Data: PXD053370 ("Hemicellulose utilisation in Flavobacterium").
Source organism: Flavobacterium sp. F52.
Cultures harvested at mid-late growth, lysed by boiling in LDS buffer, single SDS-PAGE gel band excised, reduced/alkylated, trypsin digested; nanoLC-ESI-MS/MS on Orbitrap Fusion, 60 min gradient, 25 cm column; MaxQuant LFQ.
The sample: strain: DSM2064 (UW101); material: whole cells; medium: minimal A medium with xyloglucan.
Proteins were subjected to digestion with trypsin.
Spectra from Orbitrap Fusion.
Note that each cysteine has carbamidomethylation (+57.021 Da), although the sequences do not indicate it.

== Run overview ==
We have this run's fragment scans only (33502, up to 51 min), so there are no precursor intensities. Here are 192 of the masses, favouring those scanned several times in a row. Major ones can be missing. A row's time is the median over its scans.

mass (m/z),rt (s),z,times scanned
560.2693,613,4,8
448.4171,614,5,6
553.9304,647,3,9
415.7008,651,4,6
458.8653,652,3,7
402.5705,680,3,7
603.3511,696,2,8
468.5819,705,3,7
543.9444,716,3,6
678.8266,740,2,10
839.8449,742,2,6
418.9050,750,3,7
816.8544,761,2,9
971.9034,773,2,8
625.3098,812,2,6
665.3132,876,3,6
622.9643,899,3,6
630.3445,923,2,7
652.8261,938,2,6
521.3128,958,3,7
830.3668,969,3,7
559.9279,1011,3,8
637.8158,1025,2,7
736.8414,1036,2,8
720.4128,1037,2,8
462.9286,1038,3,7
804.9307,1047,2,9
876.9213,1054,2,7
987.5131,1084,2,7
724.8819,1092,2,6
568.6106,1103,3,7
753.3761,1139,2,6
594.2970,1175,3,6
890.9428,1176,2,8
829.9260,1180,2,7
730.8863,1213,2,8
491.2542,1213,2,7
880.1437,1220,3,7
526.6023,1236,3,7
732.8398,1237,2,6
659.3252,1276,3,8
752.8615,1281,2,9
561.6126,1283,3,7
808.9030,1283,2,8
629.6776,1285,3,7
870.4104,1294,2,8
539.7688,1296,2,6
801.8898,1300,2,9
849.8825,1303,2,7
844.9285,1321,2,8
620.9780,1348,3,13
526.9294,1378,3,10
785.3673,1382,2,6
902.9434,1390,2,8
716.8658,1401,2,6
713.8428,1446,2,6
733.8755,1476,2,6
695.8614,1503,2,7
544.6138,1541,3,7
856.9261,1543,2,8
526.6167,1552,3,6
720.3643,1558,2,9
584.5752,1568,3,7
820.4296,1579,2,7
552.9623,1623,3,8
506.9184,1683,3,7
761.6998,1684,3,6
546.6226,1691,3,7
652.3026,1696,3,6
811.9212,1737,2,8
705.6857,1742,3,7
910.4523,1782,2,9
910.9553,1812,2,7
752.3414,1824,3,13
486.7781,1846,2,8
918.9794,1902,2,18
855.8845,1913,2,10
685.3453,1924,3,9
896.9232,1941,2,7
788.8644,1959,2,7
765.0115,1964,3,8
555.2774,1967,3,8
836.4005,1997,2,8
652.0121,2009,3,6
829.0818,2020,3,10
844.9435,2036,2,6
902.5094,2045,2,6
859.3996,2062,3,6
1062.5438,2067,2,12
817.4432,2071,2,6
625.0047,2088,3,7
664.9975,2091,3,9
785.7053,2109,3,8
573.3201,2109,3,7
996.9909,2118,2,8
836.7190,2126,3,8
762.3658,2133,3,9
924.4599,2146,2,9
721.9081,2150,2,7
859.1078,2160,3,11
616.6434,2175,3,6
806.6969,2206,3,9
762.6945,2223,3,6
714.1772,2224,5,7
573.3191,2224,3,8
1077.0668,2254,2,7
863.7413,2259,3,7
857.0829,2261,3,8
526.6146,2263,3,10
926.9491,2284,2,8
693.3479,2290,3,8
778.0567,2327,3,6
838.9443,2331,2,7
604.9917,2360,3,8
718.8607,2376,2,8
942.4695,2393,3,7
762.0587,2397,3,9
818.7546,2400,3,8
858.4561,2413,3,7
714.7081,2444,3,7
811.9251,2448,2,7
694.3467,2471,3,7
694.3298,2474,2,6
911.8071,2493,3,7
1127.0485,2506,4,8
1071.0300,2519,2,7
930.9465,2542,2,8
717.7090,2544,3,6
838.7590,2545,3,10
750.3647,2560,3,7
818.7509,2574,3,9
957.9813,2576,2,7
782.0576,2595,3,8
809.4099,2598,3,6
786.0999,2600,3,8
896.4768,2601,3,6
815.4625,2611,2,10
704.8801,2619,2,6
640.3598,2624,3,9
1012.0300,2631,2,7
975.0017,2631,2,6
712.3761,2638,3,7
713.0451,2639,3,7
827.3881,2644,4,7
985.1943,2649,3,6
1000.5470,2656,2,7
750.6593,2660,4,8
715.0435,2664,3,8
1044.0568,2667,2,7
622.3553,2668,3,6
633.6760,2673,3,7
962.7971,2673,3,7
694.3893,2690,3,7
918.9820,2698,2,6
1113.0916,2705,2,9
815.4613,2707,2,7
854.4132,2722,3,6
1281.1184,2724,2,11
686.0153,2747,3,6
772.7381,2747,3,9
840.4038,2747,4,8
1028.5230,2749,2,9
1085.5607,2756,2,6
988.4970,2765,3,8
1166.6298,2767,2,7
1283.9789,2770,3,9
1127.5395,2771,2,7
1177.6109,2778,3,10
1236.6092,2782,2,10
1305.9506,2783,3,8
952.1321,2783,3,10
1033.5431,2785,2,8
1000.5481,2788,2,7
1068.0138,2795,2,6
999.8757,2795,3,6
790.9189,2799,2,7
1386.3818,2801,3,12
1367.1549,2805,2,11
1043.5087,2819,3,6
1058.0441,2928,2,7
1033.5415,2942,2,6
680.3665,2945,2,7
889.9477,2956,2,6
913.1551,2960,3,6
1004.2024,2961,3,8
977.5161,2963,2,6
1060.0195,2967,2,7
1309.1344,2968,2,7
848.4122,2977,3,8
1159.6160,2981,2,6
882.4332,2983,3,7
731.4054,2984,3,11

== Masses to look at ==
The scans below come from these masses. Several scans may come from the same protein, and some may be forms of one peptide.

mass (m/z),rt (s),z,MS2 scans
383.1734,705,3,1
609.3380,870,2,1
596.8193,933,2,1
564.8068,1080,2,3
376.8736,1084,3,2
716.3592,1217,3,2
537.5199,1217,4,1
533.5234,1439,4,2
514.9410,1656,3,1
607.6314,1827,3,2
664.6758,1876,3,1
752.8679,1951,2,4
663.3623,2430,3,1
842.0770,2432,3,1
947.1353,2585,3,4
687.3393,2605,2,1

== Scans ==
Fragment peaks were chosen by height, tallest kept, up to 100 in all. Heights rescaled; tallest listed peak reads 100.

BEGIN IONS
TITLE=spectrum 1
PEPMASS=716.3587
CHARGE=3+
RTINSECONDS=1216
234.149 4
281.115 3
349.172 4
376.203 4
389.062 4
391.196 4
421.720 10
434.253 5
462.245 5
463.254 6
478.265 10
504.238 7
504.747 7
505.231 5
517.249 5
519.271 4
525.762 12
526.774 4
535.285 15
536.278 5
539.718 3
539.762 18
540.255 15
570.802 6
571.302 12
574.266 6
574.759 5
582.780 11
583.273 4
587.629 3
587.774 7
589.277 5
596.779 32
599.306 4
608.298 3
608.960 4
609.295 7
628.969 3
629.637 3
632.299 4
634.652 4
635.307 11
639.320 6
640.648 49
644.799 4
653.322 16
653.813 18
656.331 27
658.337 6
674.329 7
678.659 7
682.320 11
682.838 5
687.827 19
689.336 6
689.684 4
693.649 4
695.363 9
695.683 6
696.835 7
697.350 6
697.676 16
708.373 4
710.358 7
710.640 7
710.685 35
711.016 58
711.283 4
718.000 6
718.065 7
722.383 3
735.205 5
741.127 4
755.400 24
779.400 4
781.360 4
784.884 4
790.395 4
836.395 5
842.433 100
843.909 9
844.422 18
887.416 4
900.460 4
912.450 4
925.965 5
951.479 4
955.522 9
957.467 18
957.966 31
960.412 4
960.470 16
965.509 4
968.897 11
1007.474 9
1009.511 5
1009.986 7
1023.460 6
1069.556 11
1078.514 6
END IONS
Sequences that fit:
1. INPHVM(ox)AGGNANISVGHIDSK | very strong, 99%
Source protein: Diaminopimelate decarboxylase (lysA, A0ABY0LP54, Flavobacterium anhuiense)
Fragment ions:
| m/z | ion |
|---|---|
| 234.149 | y2 |
| 349.172 | y3 |
| 421.720 | y8(2+) |
| 434.253 | a4 |
| 462.245 | b4 |
| 478.265 | y9(2+) |
| 504.238 | b10(2+) |
| 526.774 | y10-NH3(2+) |
| 535.285 | y10(2+) |
| 539.762 | b11(2+) |
| 570.802 | y11(2+) |
| 587.774 | b12-H2O(2+) |
| 596.779 | b12(2+) |
| 599.306 | y5 |
| 608.298 | y18(3+) |
| 639.320 | y6-NH3 |
| 640.648 | y19(3+) |
| 644.799 | b13-NH3(2+) |
| 653.322 | b13(2+) |
| 656.331 | y6 |
| 687.827 | b14-H2O(2+) |
| 696.835 | b14(2+) |
| 710.358 | p-H2O(3+) |
| 710.685 | p-NH3(3+) |
| 711.016 | p-NH3(3+)+i |
| 755.400 | y7 |
| 779.400 | b7 |
| 784.884 | y16-H2O(2+) |
| 836.395 | b8 |
| 842.433 | y8 |
| 951.479 | y19-H2O(2+) |
| 955.522 | y9 |
| 957.467 | b19(2+) |
| 957.966 | b19(2+)+i |
| 960.470 | y19(2+) |
| 1007.474 | b10 |
| 1069.556 | y10 |
| 1078.514 | b11 |

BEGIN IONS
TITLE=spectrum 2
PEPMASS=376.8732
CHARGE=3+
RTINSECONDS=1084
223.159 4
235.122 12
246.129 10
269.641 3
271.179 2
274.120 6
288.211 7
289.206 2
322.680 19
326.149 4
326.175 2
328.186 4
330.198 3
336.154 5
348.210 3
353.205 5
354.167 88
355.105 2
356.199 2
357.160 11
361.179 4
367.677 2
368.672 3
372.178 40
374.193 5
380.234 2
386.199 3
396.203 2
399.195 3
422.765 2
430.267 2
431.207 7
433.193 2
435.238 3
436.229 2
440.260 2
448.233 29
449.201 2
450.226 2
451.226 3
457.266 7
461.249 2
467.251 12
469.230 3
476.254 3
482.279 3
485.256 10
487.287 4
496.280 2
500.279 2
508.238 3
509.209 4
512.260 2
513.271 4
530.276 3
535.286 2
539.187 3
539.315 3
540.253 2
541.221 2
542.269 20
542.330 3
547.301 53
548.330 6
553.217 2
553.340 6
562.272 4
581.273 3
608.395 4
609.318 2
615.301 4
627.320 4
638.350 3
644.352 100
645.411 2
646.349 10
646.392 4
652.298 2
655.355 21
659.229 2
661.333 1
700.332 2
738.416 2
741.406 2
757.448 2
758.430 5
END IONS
Sequences that fit:
1. HPHIPVCIR | very strong, 99%
Source protein: Diaminopimelate decarboxylase (lysA, A0ABY0LP54, Flavobacterium anhuiense)
Fragment ions:
| m/z | ion |
|---|---|
| 235.122 | b2 |
| 246.129 | internal CI-CO |
| 271.179 | y2-NH3 |
| 274.120 | internal CI |
| 322.680 | y5(2+) |
| 354.167 | b3-H2O |
| 357.160 | internal PVC |
| 372.178 | b3 |
| 431.207 | y3-NH3 |
| 448.233 | y3 |
| 457.266 | a4 |
| 467.251 | b4-H2O |
| 485.256 | b4 |
| 496.280 | y8(2+) |
| 530.276 | y4-NH3 |
| 547.301 | y4 |
| 627.320 | y5-NH3 |
| 644.352 | y5 |
| 757.448 | y6 |

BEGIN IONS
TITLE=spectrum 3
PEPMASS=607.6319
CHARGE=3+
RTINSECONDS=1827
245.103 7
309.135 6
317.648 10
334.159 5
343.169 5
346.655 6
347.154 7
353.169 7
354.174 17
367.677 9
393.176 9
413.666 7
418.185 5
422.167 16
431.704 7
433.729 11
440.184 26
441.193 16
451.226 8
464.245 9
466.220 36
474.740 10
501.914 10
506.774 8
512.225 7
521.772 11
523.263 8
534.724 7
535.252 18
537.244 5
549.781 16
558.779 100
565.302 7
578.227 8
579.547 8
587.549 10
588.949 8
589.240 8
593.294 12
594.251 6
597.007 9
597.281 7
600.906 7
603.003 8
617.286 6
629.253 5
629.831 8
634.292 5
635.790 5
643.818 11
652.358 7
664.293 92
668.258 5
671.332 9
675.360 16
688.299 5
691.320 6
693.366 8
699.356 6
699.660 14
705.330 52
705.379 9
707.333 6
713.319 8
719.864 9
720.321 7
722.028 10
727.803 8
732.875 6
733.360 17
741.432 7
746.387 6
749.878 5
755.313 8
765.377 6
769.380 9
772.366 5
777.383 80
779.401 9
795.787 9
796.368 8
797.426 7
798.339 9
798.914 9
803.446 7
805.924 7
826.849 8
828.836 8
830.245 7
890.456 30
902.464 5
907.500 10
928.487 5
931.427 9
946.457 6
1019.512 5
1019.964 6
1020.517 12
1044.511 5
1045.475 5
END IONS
Sequences that fit:
1. TSHNPPAPELLELCDK | very strong, 99%
Fragment ions:
| m/z | ion |
|---|---|
| 309.135 | b6-NH3(2+) |
| 317.648 | b6(2+) |
| 353.169 | b7(2+) |
| 393.176 | b8-NH3(2+) |
| 422.167 | y3 |
| 440.184 | b4 |
| 466.220 | b9(2+) |
| 535.252 | y4 |
| 537.244 | b5 |
| 549.781 | y9-H2O(2+) |
| 558.779 | y9(2+) |
| 634.292 | b6 |
| 643.818 | b12(2+) |
| 664.293 | y5 |
| 688.299 | b7-NH3 |
| 705.330 | b7 |
| 777.383 | y6 |
| 890.456 | y7 |
| 931.427 | b9 |
| 1019.512 | y8 |
| 1044.511 | b10 |

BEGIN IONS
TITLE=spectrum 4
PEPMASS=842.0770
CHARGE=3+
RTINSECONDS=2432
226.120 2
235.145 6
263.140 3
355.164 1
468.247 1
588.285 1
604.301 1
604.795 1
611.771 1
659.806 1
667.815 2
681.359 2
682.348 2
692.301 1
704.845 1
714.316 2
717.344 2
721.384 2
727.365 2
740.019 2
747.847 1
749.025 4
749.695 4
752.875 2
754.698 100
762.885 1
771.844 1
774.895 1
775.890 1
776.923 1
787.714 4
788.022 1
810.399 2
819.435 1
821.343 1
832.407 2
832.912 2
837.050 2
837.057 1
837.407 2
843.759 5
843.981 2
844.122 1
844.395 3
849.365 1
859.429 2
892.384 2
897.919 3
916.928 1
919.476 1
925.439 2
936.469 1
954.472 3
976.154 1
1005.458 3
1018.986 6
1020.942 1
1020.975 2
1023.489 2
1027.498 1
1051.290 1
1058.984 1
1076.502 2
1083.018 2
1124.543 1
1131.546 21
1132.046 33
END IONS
Sequences that fit:
1. YVPQELMDQWELRDPVTNYK | strong, 90%
Fragment ions:
| m/z | ion |
|---|---|
| 235.145 | a2 |
| 263.140 | b2 |
| 721.384 | y6 |
| 754.698 | y18(3+) |
| 774.895 | y12(2+) |
| 832.407 | y13(2+) |
| 832.912 | y13(2+)+i |
| 844.395 | b7-NH3 |
| 897.919 | y14(2+) |
| 954.472 | y15(2+) |
| 1018.986 | y16(2+) |
| 1083.018 | y17(2+) |
| 1131.546 | y18(2+) |
| 1132.046 | y18(2+)+i |

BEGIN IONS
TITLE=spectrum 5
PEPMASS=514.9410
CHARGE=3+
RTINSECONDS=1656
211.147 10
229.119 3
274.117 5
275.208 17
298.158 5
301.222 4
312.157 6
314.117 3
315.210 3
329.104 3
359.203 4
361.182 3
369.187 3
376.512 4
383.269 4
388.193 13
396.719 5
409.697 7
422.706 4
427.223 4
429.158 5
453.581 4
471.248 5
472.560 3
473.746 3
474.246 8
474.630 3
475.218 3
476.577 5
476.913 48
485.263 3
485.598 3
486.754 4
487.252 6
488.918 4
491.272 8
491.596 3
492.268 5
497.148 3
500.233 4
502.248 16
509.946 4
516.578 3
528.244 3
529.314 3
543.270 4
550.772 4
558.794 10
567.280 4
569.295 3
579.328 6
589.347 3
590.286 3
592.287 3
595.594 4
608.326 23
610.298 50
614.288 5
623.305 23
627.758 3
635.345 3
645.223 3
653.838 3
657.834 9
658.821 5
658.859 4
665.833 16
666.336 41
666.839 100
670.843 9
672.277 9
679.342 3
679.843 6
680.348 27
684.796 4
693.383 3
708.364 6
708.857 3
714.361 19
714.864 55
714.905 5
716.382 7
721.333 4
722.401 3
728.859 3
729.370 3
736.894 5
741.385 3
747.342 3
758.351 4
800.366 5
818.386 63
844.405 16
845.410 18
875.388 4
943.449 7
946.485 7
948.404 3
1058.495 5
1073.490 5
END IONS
Sequences that fit: none found

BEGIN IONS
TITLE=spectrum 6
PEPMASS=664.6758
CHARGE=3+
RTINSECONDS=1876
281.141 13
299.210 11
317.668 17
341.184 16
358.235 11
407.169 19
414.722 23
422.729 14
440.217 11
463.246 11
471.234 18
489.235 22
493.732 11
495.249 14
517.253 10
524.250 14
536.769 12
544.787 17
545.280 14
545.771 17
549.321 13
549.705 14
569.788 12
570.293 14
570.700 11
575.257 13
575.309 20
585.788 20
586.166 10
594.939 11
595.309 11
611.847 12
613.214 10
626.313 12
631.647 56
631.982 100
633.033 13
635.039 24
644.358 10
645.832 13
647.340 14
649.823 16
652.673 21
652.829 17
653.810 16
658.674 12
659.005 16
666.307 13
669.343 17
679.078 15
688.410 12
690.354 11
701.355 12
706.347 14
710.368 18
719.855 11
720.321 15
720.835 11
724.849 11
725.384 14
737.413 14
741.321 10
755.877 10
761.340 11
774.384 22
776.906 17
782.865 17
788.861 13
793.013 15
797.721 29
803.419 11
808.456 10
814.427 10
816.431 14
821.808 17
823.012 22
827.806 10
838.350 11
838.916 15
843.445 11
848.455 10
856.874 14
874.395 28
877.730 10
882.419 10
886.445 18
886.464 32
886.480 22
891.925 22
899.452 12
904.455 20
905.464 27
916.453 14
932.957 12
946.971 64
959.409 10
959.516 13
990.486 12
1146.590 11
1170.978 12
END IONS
Sequences that fit:
1. VPYKKDDIETDIEELGK | strong, 90%
Source protein: Diaminopimelate decarboxylase (lysA, A0ABY0LP54, Flavobacterium anhuiense)
Fragment ions:
| m/z | ion |
|---|---|
| 299.210 | y3-H2O |
| 414.722 | b7-H2O(2+) |
| 517.253 | y9(2+) |
| 544.787 | b9(2+) |
| 575.309 | y5 |
| 595.309 | b10(2+) |
| 652.829 | b11(2+) |
| 658.674 | p-H2O(3+) |
| 659.005 | p-NH3(3+) |
| 803.419 | y7 |
| 886.445 | y8-H2O |
| 904.455 | y8 |
| 946.971 | y16(2+) |
| 959.516 | b8 |
| 1146.590 | y10 |

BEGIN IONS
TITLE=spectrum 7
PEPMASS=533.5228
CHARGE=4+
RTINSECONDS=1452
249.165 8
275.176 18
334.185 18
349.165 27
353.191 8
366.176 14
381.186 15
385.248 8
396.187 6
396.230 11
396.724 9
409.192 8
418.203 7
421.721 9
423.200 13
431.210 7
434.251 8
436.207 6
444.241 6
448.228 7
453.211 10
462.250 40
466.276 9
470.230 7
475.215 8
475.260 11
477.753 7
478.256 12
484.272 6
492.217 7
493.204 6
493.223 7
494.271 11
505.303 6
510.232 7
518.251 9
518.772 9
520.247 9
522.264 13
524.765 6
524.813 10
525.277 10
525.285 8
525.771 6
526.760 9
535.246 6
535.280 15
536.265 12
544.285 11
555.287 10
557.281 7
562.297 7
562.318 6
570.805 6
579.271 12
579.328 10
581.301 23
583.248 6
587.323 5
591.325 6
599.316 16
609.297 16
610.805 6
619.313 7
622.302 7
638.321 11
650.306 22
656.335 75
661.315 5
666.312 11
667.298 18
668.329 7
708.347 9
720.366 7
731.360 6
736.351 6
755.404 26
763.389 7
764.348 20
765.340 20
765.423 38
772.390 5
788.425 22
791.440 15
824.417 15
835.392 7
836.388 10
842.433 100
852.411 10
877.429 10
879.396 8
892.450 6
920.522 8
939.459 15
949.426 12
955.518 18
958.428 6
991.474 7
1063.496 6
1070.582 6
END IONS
Compared with scan 1, this peptide measures about 15.99 Da lighter. Shared peaks include scan 1's y6, y7, y8, y8(2+), y9, y9(2+), y10(2+) and y11(2+). Moved by the same mass: that scan's b7 to 763.389, b10 to 991.474.
Sequences that fit:
1. INPHVMAGGNANISVGHIDSK | very strong, 99%
Source protein: Diaminopimelate decarboxylase (lysA, A0ABY0LP54, Flavobacterium anhuiense)
Fragment ions:
| m/z | ion |
|---|---|
| 334.185 | internal PHV |
| 349.165 | y3 |
| 366.176 | internal HID |
| 381.186 | internal SVGH |
| 421.721 | y8(2+) |
| 423.200 | internal GHID |
| 434.251 | a4 |
| 444.241 | b4-H2O |
| 448.228 | internal NPHV |
| 453.211 | internal HIDS |
| 462.250 | b4 |
| 478.256 | y9(2+) |
| 535.280 | y10(2+) |
| 536.265 | internal PHVMA |
| 544.285 | b5-NH3 |
| 557.281 | b17(3+) |
| 562.297 | y11-NH3(2+) |
| 570.805 | y11(2+) |
| 581.301 | y5-H2O |
| 599.316 | y5 |
| 619.313 | y12-NH3(2+) |
| 638.321 | y6-H2O |
| 656.335 | y6 |
| 720.366 | y15(2+) |
| 755.404 | y7 |
| 763.389 | b7 |
| 824.417 | y8-H2O |
| 842.433 | y8 |
| 877.429 | b9 |
| 955.518 | y9 |
| 991.474 | b10 |

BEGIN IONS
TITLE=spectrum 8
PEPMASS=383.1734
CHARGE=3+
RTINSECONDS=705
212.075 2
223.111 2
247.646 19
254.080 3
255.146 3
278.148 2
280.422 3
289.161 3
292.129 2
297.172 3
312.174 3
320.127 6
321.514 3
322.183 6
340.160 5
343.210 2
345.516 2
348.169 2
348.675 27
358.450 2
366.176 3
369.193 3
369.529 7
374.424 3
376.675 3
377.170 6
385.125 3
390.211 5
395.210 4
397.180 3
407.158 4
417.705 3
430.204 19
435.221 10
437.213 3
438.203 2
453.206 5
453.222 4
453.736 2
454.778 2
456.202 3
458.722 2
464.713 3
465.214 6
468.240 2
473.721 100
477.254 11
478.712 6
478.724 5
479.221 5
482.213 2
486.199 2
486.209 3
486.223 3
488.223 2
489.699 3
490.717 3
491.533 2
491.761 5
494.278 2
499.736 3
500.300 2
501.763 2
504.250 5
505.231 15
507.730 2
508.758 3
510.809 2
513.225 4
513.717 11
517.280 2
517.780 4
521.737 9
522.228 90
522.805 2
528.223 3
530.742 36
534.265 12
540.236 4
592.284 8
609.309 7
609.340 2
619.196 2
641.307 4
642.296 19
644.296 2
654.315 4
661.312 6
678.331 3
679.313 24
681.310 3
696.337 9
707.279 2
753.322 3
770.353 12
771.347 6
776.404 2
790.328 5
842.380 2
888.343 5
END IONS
Sequences that fit:
1. SNSYSDYRR | very strong, 99%
Fragment ions:
| m/z | ion |
|---|---|
| 247.646 | y3(2+) |
| 340.160 | y5-NH3(2+) |
| 348.675 | y5(2+) |
| 377.170 | p-H2O(3+) |
| 430.204 | y6(2+) |
| 464.713 | y7-H2O(2+) |
| 465.214 | y7-NH3(2+) |
| 473.721 | y7(2+) |
| 477.254 | y3-NH3 |
| 494.278 | y3 |
| 521.737 | y8-H2O(2+) |
| 522.228 | y8-NH3(2+) |
| 530.742 | y8(2+) |
| 592.284 | y4-NH3 |
| 609.309 | y4 |
| 678.331 | y5-H2O |
| 679.313 | y5-NH3 |
| 696.337 | y5 |
| 842.380 | y6-NH3 |

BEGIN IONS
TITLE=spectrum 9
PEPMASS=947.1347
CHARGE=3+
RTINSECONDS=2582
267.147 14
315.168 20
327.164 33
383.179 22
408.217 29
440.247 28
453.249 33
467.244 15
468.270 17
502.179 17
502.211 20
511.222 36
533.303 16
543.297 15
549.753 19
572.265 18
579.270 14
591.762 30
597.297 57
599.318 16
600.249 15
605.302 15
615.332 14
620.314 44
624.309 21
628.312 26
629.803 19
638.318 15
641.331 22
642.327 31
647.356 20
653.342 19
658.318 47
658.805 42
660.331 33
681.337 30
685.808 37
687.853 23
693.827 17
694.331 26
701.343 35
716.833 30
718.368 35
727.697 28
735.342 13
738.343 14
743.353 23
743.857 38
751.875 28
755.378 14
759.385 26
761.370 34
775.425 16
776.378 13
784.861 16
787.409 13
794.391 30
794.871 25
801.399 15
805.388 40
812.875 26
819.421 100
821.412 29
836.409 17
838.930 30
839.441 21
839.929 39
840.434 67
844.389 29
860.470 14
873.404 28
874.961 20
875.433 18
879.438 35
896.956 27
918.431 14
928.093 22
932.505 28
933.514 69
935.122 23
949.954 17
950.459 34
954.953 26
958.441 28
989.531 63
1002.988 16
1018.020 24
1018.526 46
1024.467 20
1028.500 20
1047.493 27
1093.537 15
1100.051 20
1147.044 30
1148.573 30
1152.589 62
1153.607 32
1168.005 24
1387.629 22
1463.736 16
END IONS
Sequences that fit:
1. FFSFLYGQGNPGAVTTYGLTAN(deam)GNLTK | weak, 50%
2. FFSFLYGQGNPGAVTTYGLTANGN(deam)LTK | very weak, 35%
Fragment ions, assuming the first:
| m/z | ion |
|---|---|
| 267.147 | a2 |
| 315.168 | y6-H2O(2+) |
| 624.309 | b5-H2O |
| 642.327 | b5 |
| 701.343 | y7-NH3 |
| 718.368 | y7 |
| 801.399 | y8-H2O |
| 805.388 | b6 |
| 819.421 | y8 |
| 839.929 | y17(2+) |
| 840.434 | y17(2+)+i |
| 896.956 | y18(2+) |
| 932.505 | y9 |
| 989.531 | y10 |
| 1018.020 | y21(2+) |
| 1018.526 | y21(2+)+i |
| 1047.493 | b9 |
| 1152.589 | y11 |

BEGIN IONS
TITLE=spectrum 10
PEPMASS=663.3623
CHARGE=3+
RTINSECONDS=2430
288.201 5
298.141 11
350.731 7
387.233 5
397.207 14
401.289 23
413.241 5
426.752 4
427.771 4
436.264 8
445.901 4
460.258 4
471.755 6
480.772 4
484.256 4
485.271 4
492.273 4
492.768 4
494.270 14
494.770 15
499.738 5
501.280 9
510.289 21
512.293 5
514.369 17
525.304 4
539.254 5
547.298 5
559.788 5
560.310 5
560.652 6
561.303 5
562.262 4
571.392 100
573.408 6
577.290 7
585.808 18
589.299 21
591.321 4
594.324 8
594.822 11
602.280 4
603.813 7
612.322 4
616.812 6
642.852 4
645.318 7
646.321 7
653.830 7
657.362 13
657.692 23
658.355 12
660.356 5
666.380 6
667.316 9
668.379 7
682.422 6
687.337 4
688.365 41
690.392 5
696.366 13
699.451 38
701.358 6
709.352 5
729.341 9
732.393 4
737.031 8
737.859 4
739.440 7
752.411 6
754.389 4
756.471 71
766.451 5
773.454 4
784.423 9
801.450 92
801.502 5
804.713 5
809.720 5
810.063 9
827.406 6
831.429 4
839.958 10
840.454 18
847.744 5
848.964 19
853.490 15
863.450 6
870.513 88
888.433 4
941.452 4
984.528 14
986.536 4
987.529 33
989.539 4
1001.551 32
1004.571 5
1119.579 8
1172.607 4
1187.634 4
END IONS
Sequences that fit:
1. YKPAEVLWMNGQGILIR | very strong, 99%
Source protein: Diaminopimelate decarboxylase (lysA, A0ABY0LP54, Flavobacterium anhuiense)
Fragment ions:
| m/z | ion |
|---|---|
| 288.201 | y2 |
| 298.141 | internal PAE |
| 397.207 | internal PAEV |
| 401.289 | y3 |
| 413.241 | internal AEVL |
| 460.258 | b4 |
| 492.768 | y9-NH3(2+) |
| 494.270 | b8(2+) |
| 494.770 | b8(2+)+i |
| 501.280 | y9(2+) |
| 510.289 | internal PAEVL |
| 514.369 | y4 |
| 559.788 | b9(2+) |
| 561.303 | a5 |
| 571.392 | y5 |
| 585.808 | y10-NH3(2+) |
| 589.299 | b5 |
| 594.324 | y10(2+) |
| 594.822 | y10(2+)+i |
| 616.812 | b10(2+) |
| 645.318 | b11(2+) |
| 657.362 | p-H2O(3+) |
| 657.692 | p-NH3(3+) |
| 682.422 | y6-NH3 |
| 688.365 | b6 |
| 696.366 | internal PAEVLW |
| 699.451 | y6 |
| 709.352 | b12(2+) |
| 729.341 | b13-NH3(2+) |
| 737.859 | b13(2+) |
| 739.440 | y7-NH3 |
| 756.471 | y7 |
| 773.454 | a7 |
| 784.423 | b7-NH3 |
| 801.450 | b7 |
| 839.958 | y15-H2O(2+) |
| 840.454 | y15-NH3(2+) |
| 848.964 | y15(2+) |
| 853.490 | y8-NH3 |
| 870.513 | y8 |
| 984.528 | y9-NH3 |
| 987.529 | b8 |
| 1001.551 | y9 |
| 1187.634 | y10 |

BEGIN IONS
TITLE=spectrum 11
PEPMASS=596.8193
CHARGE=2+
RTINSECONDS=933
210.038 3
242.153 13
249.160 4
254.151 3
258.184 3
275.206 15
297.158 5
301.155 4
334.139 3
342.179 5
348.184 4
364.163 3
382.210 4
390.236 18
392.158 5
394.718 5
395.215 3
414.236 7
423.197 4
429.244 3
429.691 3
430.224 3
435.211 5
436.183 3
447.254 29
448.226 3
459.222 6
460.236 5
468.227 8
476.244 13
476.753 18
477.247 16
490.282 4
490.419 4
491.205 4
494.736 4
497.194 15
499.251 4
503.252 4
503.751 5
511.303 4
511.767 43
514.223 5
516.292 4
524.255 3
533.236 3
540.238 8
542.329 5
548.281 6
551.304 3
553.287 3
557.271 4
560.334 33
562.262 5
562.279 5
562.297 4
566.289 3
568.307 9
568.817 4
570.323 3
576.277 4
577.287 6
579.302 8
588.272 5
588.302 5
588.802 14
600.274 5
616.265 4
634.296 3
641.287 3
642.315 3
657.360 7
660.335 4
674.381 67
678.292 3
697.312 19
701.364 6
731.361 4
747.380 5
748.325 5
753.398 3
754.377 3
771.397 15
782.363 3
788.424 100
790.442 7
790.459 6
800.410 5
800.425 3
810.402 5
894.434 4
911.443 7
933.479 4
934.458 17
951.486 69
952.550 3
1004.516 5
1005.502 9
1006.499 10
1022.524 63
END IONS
Sequences that fit:
1. GLAYNNIGDKK | very strong, 99%
Fragment ions:
| m/z | ion |
|---|---|
| 242.153 | b3 |
| 258.184 | y2-NH3 |
| 275.206 | y2 |
| 342.179 | internal NNI |
| 390.236 | y3 |
| 392.158 | internal YNN |
| 394.718 | y7(2+) |
| 414.236 | internal IGDK |
| 429.244 | y4-H2O |
| 430.224 | y4-NH3 |
| 447.254 | y4 |
| 476.244 | y8(2+) |
| 503.252 | y9-NH3(2+) |
| 503.751 | y9-NH3(2+)+i |
| 511.767 | y9(2+) |
| 542.329 | y5-H2O |
| 560.334 | y5 |
| 568.307 | y10(2+) |
| 588.302 | p-NH3(2+) |
| 616.265 | b6-NH3 |
| 657.360 | y6-NH3 |
| 674.381 | y6 |
| 771.397 | y7-NH3 |
| 788.424 | y7 |
| 933.479 | y8-H2O |
| 934.458 | y8-NH3 |
| 951.486 | y8 |
| 1004.516 | y9-H2O |
| 1005.502 | y9-NH3 |
| 1006.499 | y9-NH3+i |
| 1022.524 | y9 |

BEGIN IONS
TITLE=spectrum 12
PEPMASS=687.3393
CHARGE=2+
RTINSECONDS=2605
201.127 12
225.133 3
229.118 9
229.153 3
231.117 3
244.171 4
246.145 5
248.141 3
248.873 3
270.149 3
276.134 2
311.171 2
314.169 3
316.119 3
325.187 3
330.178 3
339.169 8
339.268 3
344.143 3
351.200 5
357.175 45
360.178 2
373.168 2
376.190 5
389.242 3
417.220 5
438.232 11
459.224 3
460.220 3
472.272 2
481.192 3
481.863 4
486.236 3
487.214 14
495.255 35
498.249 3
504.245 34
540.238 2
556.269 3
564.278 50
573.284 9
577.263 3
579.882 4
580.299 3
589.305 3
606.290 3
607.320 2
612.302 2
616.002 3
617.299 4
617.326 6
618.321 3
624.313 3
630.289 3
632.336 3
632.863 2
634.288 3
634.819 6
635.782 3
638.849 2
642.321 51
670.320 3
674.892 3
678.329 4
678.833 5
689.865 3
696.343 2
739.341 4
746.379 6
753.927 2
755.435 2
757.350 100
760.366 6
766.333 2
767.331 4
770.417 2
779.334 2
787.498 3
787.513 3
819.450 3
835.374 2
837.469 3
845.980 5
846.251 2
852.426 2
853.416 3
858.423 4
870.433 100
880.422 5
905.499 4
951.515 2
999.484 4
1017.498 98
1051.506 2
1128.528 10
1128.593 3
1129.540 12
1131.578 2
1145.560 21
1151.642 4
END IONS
Sequences that fit:
1. DLQFLDFGSGFK | very strong, 99%
Source protein: Diaminopimelate decarboxylase (lysA, A0ABY0LP54, Flavobacterium anhuiense)
Fragment ions:
| m/z | ion |
|---|---|
| 229.118 | b2 |
| 248.141 | internal QF-CO |
| 276.134 | internal QF |
| 339.169 | b3-H2O |
| 351.200 | y3 |
| 357.175 | b3 |
| 438.232 | y4 |
| 486.236 | b4-H2O |
| 487.214 | b4-NH3 |
| 495.255 | y5 |
| 504.245 | b4 |
| 564.278 | y10-H2O(2+) |
| 573.284 | y10(2+) |
| 617.326 | b5 |
| 624.313 | y6-H2O |
| 642.321 | y6 |
| 678.329 | p-H2O(2+) |
| 678.833 | p-NH3(2+) |
| 739.341 | y7-H2O |
| 757.350 | y7 |
| 852.426 | y8-H2O |
| 853.416 | y8-NH3 |
| 870.433 | y8 |
| 999.484 | y9-H2O |
| 1017.498 | y9 |
| 1128.528 | y10-NH3 |
| 1129.540 | y10-NH3+i |
| 1145.560 | y10 |

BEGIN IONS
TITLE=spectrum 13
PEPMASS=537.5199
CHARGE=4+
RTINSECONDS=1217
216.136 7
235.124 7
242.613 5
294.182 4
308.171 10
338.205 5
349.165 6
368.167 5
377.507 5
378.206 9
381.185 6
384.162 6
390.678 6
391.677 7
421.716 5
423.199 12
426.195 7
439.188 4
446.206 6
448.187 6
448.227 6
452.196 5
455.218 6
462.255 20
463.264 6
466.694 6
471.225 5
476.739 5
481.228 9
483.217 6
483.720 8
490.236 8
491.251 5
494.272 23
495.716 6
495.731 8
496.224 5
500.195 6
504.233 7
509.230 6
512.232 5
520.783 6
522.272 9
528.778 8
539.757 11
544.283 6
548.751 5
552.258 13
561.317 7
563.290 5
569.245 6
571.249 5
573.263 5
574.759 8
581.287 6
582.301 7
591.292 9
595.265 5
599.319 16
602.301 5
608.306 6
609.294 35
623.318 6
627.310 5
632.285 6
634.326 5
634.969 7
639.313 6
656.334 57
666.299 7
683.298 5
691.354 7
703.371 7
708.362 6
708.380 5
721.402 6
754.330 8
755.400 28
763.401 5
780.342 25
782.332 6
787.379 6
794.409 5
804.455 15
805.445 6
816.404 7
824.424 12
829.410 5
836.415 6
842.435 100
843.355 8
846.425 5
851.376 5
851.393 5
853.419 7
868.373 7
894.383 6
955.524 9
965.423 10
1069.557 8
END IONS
The same neutral mass as scan 1, in a different charge state and at about the same time. Recurring here: scan 1's y5, y6, y7, y8, y8(2+), y9, y10 and y18(3+).
Sequences that fit:
1. INPHVM(ox)AGGNANISVGHIDSK | very strong, 99%
Source protein: Diaminopimelate decarboxylase (lysA, A0ABY0LP54, Flavobacterium anhuiense)
Fragment ions:
| m/z | ion |
|---|---|
| 216.136 | y2-H2O |
| 308.171 | internal GHI |
| 349.165 | internal NPH |
| 378.206 | y7(2+) |
| 381.185 | b7-H2O(2+) |
| 421.716 | y8(2+) |
| 423.199 | internal GHID |
| 448.227 | internal NPHV |
| 462.255 | b4 |
| 495.731 | b10-NH3(2+) |
| 504.233 | b10(2+) |
| 539.757 | b11(2+) |
| 544.283 | b5-NH3 |
| 552.258 | internal PHVM(ox)A |
| 561.317 | b5 |
| 599.319 | y5 |
| 608.306 | y18(3+) |
| 639.313 | y6-NH3 |
| 656.334 | y6 |
| 708.362 | b6 |
| 755.400 | y7 |
| 824.424 | y8-H2O |
| 836.415 | b8 |
| 842.435 | y8 |
| 955.524 | y9 |
| 1069.557 | y10 |

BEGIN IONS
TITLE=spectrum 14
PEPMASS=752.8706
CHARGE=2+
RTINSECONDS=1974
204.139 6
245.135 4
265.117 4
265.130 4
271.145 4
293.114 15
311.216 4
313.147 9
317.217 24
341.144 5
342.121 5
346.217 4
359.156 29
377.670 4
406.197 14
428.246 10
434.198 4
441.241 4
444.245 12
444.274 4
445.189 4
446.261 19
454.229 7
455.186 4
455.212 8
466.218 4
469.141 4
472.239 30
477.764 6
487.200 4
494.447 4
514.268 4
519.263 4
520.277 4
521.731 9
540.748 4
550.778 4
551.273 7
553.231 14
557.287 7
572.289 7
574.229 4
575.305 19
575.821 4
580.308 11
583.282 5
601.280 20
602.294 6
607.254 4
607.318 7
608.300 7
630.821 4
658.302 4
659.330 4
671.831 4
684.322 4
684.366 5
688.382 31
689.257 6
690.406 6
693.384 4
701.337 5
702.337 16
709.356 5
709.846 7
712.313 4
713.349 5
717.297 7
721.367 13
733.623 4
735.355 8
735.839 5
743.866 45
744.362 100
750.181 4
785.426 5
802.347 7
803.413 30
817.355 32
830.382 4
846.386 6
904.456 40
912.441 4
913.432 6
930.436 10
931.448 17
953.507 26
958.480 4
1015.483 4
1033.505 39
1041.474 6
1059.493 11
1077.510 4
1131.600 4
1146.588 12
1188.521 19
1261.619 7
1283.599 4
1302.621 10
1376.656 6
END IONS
Against scan 6, this peptide measures about 487.28 Da lighter. Recurring here: that scan's y5, y7, y8 and y10. Moved by the same mass: scan 6's b8 to 472.239 (b4 here).
Sequences that fit:
1. KDDIETDIEELGK | very strong, 99%
Source protein: Diaminopimelate decarboxylase (lysA, A0ABY0LP54, Flavobacterium anhuiense)
Fragment ions:
| m/z | ion |
|---|---|
| 317.217 | y3 |
| 341.144 | b3-H2O |
| 359.156 | b3 |
| 428.246 | y4-H2O |
| 444.245 | a4 |
| 446.261 | y4 |
| 454.229 | b4-H2O |
| 455.212 | b4-NH3 |
| 472.239 | b4 |
| 487.200 | internal DIEE |
| 521.731 | b9-NH3(2+) |
| 557.287 | y5-H2O |
| 575.305 | y5 |
| 583.282 | b5-H2O |
| 601.280 | b5 |
| 684.322 | b6-H2O |
| 688.382 | y6 |
| 702.337 | b6 |
| 743.866 | p-H2O(2+) |
| 744.362 | p-NH3(2+) |
| 803.413 | y7 |
| 817.355 | b7 |
| 904.456 | y8 |
| 912.441 | b8-H2O |
| 913.432 | b8-NH3 |
| 930.436 | b8 |
| 1015.483 | y9-H2O |
| 1033.505 | y9 |
| 1041.474 | b9-H2O |
| 1059.493 | b9 |
| 1146.588 | y10 |
| 1188.521 | b10 |
| 1261.619 | y11 |
| 1283.599 | b11-H2O |
| 1376.656 | y12 |
Probable second peptide in the scan: YELM(ox)PYIYAQAK/2 at m/z 753.37, with b2 293.114, b3 406.197, b4 553.231, y5 580.308, y8 953.507

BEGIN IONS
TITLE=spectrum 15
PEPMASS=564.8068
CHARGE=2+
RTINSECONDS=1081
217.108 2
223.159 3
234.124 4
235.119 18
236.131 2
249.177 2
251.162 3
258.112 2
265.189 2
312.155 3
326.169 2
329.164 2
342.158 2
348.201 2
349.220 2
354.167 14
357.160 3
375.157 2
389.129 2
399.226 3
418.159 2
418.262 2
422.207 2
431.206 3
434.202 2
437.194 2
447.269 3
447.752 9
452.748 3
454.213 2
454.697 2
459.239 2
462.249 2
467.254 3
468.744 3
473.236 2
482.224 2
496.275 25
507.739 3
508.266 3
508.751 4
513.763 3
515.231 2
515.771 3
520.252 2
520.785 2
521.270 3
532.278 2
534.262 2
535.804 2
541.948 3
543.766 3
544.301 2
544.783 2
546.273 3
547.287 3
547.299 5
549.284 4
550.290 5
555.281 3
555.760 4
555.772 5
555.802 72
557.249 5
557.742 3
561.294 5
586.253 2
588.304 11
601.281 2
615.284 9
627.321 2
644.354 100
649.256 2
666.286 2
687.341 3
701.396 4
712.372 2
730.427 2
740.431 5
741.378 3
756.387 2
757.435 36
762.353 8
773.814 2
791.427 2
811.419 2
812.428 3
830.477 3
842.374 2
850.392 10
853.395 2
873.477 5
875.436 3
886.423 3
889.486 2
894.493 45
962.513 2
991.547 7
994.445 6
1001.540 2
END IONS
Same neutral mass as scan 2, at another charge and at about the same time. Recurring here: that scan's b2, y4, y5, y6 and y8(2+).
Sequences that fit:
1. HPHIPVCIR | very strong, 99%
Source protein: Diaminopimelate decarboxylase (lysA, A0ABY0LP54, Flavobacterium anhuiense)
Fragment ions:
| m/z | ion |
|---|---|
| 217.108 | b2-H2O |
| 235.119 | b2 |
| 348.201 | internal PHI |
| 354.167 | b3-H2O |
| 357.160 | internal PVC |
| 431.206 | y3-NH3 |
| 447.269 | internal HIPV |
| 447.752 | y7(2+) |
| 467.254 | b4-H2O |
| 468.744 | b8-H2O(2+) |
| 496.275 | y8(2+) |
| 547.299 | y4 |
| 555.802 | p-H2O(2+) |
| 627.321 | y5-NH3 |
| 644.354 | y5 |
| 757.435 | y6 |
| 894.493 | y7 |
| 991.547 | y8 |

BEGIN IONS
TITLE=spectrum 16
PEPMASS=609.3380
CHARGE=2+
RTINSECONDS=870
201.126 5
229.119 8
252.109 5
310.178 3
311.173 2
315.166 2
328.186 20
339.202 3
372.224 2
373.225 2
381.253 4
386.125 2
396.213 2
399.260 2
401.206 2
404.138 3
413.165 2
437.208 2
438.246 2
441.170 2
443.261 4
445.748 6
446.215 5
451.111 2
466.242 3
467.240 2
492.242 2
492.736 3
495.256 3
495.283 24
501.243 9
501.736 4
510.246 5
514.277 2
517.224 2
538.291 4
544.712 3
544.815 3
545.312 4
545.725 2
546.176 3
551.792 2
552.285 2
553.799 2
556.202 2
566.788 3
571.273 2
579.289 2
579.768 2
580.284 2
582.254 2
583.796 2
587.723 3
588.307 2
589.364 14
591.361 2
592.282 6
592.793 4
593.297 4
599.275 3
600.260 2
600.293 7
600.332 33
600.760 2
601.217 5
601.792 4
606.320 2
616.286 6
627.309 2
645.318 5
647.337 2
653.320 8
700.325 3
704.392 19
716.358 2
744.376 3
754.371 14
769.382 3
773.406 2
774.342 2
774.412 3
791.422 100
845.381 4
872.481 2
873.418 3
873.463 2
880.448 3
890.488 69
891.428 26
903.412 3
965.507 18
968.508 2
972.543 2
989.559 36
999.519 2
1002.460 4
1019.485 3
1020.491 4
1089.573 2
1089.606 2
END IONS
Sequences that fit:
1. EVVVSDSNLKK | very strong, 99%
Fragment ions:
| m/z | ion |
|---|---|
| 201.126 | a2 |
| 229.119 | b2 |
| 310.178 | b3-H2O |
| 315.166 | internal SNL |
| 328.186 | b3 |
| 396.213 | y7(2+) |
| 404.138 | internal SDSN |
| 445.748 | y8(2+) |
| 495.283 | y9(2+) |
| 514.277 | b5 |
| 544.815 | y10(2+) |
| 589.364 | y5 |
| 600.332 | p-H2O(2+) |
| 704.392 | y6 |
| 773.406 | y7-H2O |
| 791.422 | y7 |
| 872.481 | y8-H2O |
| 873.463 | y8-NH3 |
| 890.488 | y8 |
| 972.543 | y9-NH3 |
| 989.559 | y9 |
Probable second peptide in the scan: NHPVYYAGPAK/2 at m/z 608.81, with b2 252.109, y4 372.224, y5 443.261, y6 606.320, y7 769.382, y9 965.507

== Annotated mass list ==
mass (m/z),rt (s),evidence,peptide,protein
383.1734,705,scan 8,SNSYSDYRR,-
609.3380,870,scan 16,EVVVSDSNLKK,-
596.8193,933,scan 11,GLAYNNIGDKK,-
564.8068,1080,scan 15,HPHIPVCIR,lysA
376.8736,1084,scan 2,HPHIPVCIR,lysA
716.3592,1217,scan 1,INPHVM(ox)AGGNANISVGHIDSK,lysA
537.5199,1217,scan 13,INPHVM(ox)AGGNANISVGHIDSK,lysA
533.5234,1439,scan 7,INPHVMAGGNANISVGHIDSK,lysA
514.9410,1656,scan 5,unknown,-
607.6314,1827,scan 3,TSHNPPAPELLELCDK,-
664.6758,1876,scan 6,VPYKKDDIETDIEELGK,lysA
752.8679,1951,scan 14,KDDIETDIEELGK,lysA
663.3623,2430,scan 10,YKPAEVLWMNGQGILIR,lysA
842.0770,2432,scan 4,YVPQELMDQWELRDPVTNYK,-
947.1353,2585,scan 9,FFSFLYGQGNPGAVTTYGLTAN(deam)GNLTK (site uncertain),-
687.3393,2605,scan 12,DLQFLDFGSGFK,lysA

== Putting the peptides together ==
- Scans 1, 2, 6, 7, 10, 12, 13, 14 and 15: 6 peptides of Diaminopimelate decarboxylase (lysA, A0ABY0LP54, Flavobacterium anhuiense). These scans cover residues 148-177, 232-260 and 391-407 of its 430 residues.